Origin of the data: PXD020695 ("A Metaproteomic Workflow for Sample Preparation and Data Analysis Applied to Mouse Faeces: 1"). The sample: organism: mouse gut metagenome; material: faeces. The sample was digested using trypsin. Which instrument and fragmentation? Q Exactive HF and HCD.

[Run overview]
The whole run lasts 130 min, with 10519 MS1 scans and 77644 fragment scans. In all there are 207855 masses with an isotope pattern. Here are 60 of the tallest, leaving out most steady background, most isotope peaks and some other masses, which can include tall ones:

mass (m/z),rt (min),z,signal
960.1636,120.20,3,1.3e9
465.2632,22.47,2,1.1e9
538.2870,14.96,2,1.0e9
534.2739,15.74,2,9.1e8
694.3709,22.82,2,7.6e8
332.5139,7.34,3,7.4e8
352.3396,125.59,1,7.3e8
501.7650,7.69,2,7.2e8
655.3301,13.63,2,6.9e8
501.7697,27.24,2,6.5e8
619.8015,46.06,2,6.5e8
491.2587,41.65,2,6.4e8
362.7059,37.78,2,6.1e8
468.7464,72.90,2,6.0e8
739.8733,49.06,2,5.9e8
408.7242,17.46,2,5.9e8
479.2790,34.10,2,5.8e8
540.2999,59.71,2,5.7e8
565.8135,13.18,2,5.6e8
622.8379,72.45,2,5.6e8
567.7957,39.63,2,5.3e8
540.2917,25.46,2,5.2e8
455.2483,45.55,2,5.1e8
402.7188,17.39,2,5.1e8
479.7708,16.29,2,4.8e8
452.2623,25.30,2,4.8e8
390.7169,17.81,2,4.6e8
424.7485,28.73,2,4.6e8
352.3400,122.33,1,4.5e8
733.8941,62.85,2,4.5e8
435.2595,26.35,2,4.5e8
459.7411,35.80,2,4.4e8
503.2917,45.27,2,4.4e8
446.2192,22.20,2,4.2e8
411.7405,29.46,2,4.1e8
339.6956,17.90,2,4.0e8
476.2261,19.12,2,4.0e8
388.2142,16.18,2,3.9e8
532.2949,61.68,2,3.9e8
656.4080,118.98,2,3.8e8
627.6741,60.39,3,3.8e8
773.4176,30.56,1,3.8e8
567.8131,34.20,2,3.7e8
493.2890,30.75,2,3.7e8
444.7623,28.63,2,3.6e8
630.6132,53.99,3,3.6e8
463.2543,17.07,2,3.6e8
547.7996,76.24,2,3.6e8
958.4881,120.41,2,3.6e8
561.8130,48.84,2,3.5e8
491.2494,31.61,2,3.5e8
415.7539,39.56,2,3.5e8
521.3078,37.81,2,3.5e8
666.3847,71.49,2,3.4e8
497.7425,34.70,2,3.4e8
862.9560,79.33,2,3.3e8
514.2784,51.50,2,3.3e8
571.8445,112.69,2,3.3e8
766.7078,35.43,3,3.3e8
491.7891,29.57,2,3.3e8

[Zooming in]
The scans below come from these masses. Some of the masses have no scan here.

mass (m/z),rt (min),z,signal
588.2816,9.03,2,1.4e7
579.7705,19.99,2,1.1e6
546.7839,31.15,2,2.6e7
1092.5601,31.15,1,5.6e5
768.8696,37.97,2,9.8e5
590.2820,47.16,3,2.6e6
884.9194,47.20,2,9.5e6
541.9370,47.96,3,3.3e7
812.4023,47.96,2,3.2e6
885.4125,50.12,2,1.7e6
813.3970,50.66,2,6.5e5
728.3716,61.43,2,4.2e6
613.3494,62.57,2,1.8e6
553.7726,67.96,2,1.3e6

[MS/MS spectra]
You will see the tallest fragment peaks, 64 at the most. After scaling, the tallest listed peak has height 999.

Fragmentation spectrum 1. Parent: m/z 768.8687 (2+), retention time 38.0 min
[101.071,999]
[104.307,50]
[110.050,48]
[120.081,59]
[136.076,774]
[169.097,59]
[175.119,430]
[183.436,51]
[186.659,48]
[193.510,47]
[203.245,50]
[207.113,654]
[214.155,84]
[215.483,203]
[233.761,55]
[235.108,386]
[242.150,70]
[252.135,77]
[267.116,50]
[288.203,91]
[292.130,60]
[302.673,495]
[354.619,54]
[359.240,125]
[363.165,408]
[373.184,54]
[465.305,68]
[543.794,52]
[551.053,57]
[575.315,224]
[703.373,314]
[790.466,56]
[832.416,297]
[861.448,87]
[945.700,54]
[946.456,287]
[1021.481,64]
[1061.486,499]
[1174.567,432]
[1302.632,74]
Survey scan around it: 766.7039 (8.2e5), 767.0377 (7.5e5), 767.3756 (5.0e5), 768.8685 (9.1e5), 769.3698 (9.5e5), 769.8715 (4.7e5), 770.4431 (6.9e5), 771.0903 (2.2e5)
Shortlist: {"AYQLDNEQTDALR": "99%"}
Ion assignments:
101.071,Q immonium
136.076,Y immonium
207.113,a2
1061.486,y9
1174.567,y10
175.119,y1
363.165,b3
235.108,b2
703.373,y6
832.416,y7
946.456,y8
575.315,y5
359.240,y3
288.203,y2
214.155,QL-CO internal
1302.632,y11
242.150,QL internal
292.130,YQ internal

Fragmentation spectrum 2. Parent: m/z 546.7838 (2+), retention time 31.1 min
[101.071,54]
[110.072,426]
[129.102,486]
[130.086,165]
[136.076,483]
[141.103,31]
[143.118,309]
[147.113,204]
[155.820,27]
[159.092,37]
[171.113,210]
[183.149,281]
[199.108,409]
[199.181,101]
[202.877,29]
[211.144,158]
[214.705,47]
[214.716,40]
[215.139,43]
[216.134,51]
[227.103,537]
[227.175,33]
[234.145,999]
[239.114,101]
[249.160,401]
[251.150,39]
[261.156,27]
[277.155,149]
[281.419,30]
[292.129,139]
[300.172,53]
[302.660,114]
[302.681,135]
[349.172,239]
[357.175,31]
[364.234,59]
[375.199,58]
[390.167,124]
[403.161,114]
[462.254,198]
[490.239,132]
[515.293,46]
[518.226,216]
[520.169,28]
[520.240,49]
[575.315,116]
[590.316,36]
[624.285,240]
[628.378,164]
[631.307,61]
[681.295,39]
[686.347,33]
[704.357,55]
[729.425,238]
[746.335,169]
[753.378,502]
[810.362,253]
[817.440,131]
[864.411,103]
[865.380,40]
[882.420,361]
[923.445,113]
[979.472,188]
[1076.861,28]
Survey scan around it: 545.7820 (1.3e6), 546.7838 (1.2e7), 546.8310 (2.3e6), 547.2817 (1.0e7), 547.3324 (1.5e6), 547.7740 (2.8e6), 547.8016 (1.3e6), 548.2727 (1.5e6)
Shortlist: {"LPEYQIDSK": "99%"}
Ion assignments:
234.145,y2
753.378,y6
129.102,y1-H2O
136.076,Y immonium
882.420,y7
183.149,a2
349.172,y3
518.226,PEYQ internal
147.113,y1
462.254,y4
979.472,y8
746.335,PEYQID internal
130.086,y1-NH3
211.144,b2
490.239,y8^2
390.167,PEY internal
864.411,y7-H2O
631.307,b5
101.071,Q immonium
216.134,y2-H2O
520.240,YQID internal
590.316,y5
357.175,QID internal

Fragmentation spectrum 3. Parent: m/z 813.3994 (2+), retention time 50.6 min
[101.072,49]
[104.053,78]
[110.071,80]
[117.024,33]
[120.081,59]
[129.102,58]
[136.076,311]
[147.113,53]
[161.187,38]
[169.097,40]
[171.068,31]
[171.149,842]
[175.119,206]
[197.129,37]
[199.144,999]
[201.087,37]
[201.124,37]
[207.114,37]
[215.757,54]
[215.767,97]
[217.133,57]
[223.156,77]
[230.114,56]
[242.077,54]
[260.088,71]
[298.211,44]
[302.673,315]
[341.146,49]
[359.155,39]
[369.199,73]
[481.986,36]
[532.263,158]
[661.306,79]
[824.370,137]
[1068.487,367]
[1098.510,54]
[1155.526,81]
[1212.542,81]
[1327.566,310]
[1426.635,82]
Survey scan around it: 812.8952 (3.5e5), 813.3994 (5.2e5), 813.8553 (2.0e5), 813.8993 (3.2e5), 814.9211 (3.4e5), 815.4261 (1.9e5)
Shortlist: {"VVVN[+0.9840]GSPFYEYGHR at M+1": "90%"}
Ion assignments:
199.144,b2
171.149,a2
1068.487,y8
136.076,Y immonium
1327.566,y11
175.119,y1
532.263,y4
824.370,y6
1426.635,y12
1212.542,y10
1155.526,y9
110.071,H immonium
661.306,y5
369.199,y3
260.088,N[+0.9840]GS internal
120.081,F immonium
242.077,N[+0.9840]GS-H2O internal
298.211,b3
359.155,VN[+0.9840]GS internal

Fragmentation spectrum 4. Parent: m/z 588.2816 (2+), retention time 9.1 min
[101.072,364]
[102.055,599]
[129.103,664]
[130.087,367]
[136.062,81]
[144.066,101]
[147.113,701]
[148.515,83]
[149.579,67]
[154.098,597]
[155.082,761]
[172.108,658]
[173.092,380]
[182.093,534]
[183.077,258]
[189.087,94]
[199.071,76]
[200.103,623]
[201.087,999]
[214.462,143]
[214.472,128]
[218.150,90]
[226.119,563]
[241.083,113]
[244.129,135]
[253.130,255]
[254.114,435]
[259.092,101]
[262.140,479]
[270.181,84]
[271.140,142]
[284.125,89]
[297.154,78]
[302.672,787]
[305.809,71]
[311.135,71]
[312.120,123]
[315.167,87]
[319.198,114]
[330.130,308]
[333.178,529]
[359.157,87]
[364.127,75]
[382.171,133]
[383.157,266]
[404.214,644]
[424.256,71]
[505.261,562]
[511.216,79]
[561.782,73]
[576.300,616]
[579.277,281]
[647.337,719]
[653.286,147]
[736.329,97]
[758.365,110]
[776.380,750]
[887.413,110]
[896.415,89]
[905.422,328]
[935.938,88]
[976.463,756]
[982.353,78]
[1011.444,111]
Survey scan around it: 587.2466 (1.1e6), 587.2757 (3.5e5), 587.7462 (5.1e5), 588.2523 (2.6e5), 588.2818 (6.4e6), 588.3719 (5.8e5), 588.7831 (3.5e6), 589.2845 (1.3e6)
Shortlist: {"QAAEEAATAADK": "99%"}
Ion assignments:
201.087,AE internal
155.082,AT-H2O internal
976.463,y10
776.380,y8
647.337,y7
147.113,y1
129.103,y1-H2O
172.108,a2
404.214,y4
200.103,b2
576.300,y6
102.055,E immonium
505.261,y5
182.093,b2-H2O
333.178,y3
262.140,y2
254.114,b3-NH3
173.092,AT internal
130.087,y1-NH3
101.072,a1
905.422,y9
330.130,AEE internal
579.277,parent-H2O^2
383.157,b4-NH3
183.077,b2-NH3
253.130,b3-H2O
653.286,b7-H2O
271.140,b3
244.129,y2-H2O
382.171,b4-H2O
312.120,AEE-H2O internal
241.083,EE-H2O internal
1011.444,b11-H2O
887.413,y9-H2O
758.365,y8-H2O
259.092,EE internal
896.415,b10-H2O
359.157,TAAD internal
315.167,y3-H2O
511.216,b5-H2O

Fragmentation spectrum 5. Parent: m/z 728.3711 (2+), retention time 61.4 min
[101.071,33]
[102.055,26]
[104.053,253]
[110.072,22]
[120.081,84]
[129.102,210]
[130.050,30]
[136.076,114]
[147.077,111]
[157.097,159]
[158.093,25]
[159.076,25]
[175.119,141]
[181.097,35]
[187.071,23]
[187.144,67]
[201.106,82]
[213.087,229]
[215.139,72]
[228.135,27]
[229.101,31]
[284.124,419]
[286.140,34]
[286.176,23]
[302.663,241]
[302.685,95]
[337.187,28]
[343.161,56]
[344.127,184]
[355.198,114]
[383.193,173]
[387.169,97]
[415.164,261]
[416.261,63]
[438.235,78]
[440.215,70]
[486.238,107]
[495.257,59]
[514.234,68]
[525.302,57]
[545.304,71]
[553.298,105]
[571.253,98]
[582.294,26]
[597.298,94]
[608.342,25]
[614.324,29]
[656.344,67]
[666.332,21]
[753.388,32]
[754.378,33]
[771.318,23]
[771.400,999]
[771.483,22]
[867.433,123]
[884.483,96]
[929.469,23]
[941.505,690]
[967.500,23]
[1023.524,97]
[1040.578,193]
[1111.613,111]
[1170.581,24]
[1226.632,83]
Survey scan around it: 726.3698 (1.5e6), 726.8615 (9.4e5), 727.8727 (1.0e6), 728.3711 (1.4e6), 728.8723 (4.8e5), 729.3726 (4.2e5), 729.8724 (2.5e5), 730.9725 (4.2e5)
Shortlist: {"MPDAVGIPEEQLR at M+1": "99%"}
Ion assignments:
771.400,y6
941.505,y8
284.124,PDA internal
415.164,b4
104.053,M immonium
213.087,PD internal
129.102,VG-CO internal
1040.578,y9
344.127,b3
383.193,PDAV internal
157.097,VG internal
175.119,y1
1111.613,y10
486.238,a5
553.298,PDAVGI internal
571.253,b6
387.169,a4
884.483,y7
1226.632,y11
201.106,a2
545.304,y4
440.215,PDAVG internal
514.234,b5
416.261,y3
343.161,DAVG internal
286.140,DAV internal
754.378,y6-NH3
101.071,Q immonium
753.388,y6-H2O
229.101,b2
228.135,AVG internal
102.055,E immonium
158.093,y1-NH3
159.076,DA-CO internal
187.071,DA internal
666.332,b7-H2O

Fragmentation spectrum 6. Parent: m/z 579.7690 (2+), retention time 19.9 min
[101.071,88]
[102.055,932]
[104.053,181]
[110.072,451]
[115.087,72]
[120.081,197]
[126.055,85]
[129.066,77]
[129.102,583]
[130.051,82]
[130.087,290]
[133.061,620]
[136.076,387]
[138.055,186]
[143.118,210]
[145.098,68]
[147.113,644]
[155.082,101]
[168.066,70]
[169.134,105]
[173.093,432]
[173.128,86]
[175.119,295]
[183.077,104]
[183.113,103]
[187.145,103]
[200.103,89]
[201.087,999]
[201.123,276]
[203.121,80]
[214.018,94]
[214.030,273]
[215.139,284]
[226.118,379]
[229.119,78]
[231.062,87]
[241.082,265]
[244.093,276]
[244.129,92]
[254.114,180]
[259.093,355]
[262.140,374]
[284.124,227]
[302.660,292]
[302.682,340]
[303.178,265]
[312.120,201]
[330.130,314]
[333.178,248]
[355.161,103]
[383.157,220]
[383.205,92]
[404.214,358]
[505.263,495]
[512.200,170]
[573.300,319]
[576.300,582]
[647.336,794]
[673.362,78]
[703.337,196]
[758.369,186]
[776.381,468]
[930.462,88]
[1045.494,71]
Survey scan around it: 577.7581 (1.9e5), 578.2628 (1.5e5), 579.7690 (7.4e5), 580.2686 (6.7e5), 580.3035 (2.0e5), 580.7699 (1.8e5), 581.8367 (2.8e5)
Compared with scan 4, this peptide measures about 17.03 Da lighter. Recurring here: scan 4's y1, y2, y3, y4, y5, y6, y7 and y8. Moved by the same mass: that scan's b2 to 183.077, b3 to 254.114.
Shortlist: {"[-17.0265]-QAAEEAATAADK": "99%"}
Ion assignments:
102.055,E immonium
647.336,y7
147.113,y1
129.102,y1-H2O
576.300,y6
505.263,y5
776.381,y8
226.118,a3
262.140,y2
404.214,y4
330.130,AEE internal
130.087,y1-NH3
333.178,y3
383.157,b4
312.120,AEE-H2O internal
758.369,y8-H2O
254.114,b3
512.200,b5
183.077,b2
355.161,a4
155.082,a2
244.129,y2-H2O
101.071,Q immonium

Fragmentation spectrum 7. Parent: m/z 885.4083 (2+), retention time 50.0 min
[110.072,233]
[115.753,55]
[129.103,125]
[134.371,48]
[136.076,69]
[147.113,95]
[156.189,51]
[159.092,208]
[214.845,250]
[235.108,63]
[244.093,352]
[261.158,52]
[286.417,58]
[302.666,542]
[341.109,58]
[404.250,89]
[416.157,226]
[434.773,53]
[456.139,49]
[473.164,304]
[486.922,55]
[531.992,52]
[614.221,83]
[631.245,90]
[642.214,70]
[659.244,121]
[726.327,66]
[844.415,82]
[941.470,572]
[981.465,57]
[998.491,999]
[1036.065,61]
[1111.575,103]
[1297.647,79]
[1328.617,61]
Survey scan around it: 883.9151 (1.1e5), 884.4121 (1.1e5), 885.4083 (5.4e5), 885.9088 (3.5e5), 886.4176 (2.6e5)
Shortlist: {"DQNDWIGPPNNN[+0.9840]GVTK": "75%", "DQNDWIGPPN[+0.9840]NNGVTK": "10%", "DQNDWIGPPNN[+0.9840]NGVTK": "10%"}
Positional isomers that this scan does not fully resolve.
Ion assignments, taking the likeliest candidate:
998.491,y10
941.470,y9
244.093,b2
473.164,b4
416.157,NDW internal
159.092,W immonium
129.103,y1-H2O
659.244,b5
1111.575,y11
147.113,y1
631.245,a5
404.250,y4
844.415,y8
1297.647,y12
642.214,b5-NH3
341.109,b3-NH3
981.465,y10-NH3
456.139,b4-NH3

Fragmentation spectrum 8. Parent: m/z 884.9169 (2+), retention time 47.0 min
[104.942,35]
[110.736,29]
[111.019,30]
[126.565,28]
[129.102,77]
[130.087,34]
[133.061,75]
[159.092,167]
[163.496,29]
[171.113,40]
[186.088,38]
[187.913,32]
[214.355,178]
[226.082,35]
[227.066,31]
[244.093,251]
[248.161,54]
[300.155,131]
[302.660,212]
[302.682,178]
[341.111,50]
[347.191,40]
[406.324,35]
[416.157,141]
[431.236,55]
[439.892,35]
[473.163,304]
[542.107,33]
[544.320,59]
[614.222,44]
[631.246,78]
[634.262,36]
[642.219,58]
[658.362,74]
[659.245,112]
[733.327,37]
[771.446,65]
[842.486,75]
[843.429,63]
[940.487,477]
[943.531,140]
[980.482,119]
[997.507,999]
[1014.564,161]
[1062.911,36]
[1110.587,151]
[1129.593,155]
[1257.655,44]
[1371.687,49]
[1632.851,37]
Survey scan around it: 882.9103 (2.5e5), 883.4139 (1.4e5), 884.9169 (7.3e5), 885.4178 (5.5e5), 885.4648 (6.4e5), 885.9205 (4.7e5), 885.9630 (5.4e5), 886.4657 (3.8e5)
Shortlist: {"DQNDWIGPPNNNGVTK": "90%"}
Ion assignments:
997.507,y10
940.487,y9
473.163,b4
244.093,b2
159.092,W immonium
1110.587,y11
416.157,NDW internal
980.482,y10-NH3
659.245,b5
631.246,a5
129.102,y1-H2O
843.429,y8
642.219,b5-NH3
248.161,y2
341.111,b3-NH3
171.113,IG internal
226.082,b2-H2O
130.087,y1-NH3
227.066,b2-NH3

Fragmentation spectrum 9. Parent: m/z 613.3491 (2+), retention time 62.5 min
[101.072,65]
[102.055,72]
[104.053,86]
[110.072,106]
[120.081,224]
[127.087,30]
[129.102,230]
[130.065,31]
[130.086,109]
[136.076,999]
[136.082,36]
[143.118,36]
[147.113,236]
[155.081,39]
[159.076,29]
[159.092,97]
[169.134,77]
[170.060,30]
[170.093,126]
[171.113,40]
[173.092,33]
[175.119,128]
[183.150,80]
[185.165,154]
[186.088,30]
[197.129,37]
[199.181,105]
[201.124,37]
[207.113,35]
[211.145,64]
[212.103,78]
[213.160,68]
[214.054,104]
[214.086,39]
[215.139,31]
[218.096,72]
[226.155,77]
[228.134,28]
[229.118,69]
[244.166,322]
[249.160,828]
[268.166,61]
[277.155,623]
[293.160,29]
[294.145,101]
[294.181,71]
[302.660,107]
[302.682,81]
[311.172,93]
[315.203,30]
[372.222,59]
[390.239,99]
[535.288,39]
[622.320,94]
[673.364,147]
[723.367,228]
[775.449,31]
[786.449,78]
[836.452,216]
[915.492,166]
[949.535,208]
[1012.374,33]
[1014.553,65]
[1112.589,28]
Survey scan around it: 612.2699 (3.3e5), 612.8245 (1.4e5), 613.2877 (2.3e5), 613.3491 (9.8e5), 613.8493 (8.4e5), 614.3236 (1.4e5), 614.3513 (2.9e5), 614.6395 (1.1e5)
Shortlist: {"IYILTSYGAPK": "99%"}
Ion assignments:
136.076,Y immonium
249.160,a2
277.155,b2
244.166,y2
147.113,y1
129.102,y1-H2O
723.367,y7
836.452,y8
949.535,y9
130.086,y1-NH3
302.660,y6-H2O^2
390.239,b3
622.320,y6
226.155,y2-H2O
372.222,y4
535.288,y5
197.129,LT-H2O internal
215.139,LT internal
315.203,y3
1112.589,y10

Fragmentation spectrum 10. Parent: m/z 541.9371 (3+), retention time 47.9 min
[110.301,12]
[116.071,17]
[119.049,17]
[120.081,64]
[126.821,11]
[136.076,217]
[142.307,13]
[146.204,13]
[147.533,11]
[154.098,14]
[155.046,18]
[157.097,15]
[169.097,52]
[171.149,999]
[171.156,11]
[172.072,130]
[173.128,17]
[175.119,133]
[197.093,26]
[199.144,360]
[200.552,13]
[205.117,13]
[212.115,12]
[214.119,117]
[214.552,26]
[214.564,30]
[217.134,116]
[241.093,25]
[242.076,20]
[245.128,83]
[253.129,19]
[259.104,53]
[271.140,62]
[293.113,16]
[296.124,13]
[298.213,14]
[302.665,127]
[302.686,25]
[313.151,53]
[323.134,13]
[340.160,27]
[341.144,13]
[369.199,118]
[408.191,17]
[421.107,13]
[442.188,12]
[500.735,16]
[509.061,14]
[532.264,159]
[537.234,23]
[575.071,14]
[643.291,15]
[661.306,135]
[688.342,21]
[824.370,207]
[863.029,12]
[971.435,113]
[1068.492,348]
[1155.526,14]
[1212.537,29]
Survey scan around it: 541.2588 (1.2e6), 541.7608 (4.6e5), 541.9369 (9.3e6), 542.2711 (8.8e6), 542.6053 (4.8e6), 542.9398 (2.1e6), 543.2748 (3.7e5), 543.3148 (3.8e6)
Shortlist: {"VVVNGSPFYEYGHR": "99%"}
Ion assignments:
171.149,a2
199.144,b2
1068.492,y8
136.076,Y immonium
824.370,y6
532.264,y4
661.306,y5
175.119,y1
172.072,NG internal
369.199,y3
214.119,VN internal
217.134,PF-CO internal
971.435,y7
245.128,PF internal
120.081,F immonium
271.140,VNG internal
259.104,NGS internal
1212.537,y10
241.093,NGS-H2O internal
537.234,PFYE internal
408.191,PFY internal
293.113,YE internal
643.291,y5-H2O
298.213,b3
1155.526,y9

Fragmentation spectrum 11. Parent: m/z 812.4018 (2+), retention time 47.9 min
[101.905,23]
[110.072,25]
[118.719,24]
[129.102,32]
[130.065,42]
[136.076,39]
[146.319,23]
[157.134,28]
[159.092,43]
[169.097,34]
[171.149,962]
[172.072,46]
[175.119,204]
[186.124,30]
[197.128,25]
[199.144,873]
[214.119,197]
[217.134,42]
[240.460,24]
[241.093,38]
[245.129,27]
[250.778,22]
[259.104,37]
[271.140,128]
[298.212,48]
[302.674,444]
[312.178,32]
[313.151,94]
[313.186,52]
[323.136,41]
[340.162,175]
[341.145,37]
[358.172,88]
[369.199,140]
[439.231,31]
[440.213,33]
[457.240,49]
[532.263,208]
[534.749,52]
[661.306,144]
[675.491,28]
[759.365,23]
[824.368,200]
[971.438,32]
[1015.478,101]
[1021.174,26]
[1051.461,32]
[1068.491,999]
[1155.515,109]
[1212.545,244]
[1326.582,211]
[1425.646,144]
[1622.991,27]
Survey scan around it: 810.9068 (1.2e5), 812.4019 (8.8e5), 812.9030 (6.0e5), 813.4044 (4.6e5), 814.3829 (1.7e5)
Same neutral mass as scan 10, in a different charge state and at about the same time. The peaks in common include scan 10's y3, y4, y5, y6, y7, y8, y9 and y10.
Shortlist: {"VVVNGSPFYEYGHR": "99%"}
Ion assignments:
1068.491,y8
171.149,a2
199.144,b2
1212.545,y10
1326.582,y11
532.263,y4
175.119,y1
824.368,y6
214.119,VN internal
661.306,y5
1425.646,y12
369.199,y3
271.140,VNG internal
1155.515,y9
358.172,VNGS internal
534.749,y8^2
313.186,VVN internal
298.212,b3
172.072,NG internal
217.134,PF-CO internal
136.076,Y immonium
241.093,NGS-H2O internal
259.104,NGS internal
971.438,y7
1051.461,y8-NH3
312.178,y2
186.124,VN-CO internal
245.129,PF internal
110.072,H immonium

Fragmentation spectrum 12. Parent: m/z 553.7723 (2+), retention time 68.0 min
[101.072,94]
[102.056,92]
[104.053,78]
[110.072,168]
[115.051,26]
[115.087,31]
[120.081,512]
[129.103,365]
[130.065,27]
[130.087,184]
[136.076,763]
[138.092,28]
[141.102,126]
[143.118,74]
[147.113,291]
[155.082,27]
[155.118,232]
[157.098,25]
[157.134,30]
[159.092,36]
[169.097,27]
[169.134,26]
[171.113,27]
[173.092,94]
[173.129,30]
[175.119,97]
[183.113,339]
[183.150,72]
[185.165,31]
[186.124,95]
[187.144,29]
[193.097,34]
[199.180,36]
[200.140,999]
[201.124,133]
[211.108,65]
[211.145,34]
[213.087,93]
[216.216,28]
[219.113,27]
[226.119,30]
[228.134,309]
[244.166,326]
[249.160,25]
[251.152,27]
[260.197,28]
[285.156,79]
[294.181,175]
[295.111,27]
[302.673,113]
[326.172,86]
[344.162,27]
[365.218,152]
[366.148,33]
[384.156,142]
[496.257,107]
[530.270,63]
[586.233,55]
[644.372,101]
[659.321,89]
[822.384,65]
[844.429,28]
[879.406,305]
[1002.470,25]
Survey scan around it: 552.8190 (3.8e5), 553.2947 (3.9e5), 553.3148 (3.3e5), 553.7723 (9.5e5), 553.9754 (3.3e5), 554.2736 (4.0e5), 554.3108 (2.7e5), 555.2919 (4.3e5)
Shortlist: {"NLGYYMAFK": "99%"}
Ion assignments:
200.140,a2
136.076,Y immonium
120.081,F immonium
129.103,y1-H2O
228.134,b2
879.406,y7
147.113,y1
130.087,y1-NH3
294.181,y2
365.218,y3
384.156,GYY internal
496.257,y4
659.321,y5
285.156,b3
104.053,M immonium
143.118,LG-CO internal
211.108,b2-NH3
822.384,y6
366.148,YMA internal
171.113,LG internal
295.111,YM internal
219.113,AF internal

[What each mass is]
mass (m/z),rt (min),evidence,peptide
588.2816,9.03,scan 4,QAAEEAATAADK
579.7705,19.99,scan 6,[-17.0265]-QAAEEAATAADK
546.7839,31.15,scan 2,LPEYQIDSK
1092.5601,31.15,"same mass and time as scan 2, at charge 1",LPEYQIDSK
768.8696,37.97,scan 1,AYQLDNEQTDALR
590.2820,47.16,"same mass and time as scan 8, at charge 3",DQNDWIGPPNNNGVTK
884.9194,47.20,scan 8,DQNDWIGPPNNNGVTK
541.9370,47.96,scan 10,VVVNGSPFYEYGHR
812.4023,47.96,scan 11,VVVNGSPFYEYGHR
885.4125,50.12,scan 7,DQNDWIGPPNNN[+0.9840]GVTK (site uncertain)
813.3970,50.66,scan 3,VVVN[+0.9840]GSPFYEYGHR at M+1
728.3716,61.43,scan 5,MPDAVGIPEEQLR at M+1
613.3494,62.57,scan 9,IYILTSYGAPK
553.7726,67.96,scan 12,NLGYYMAFK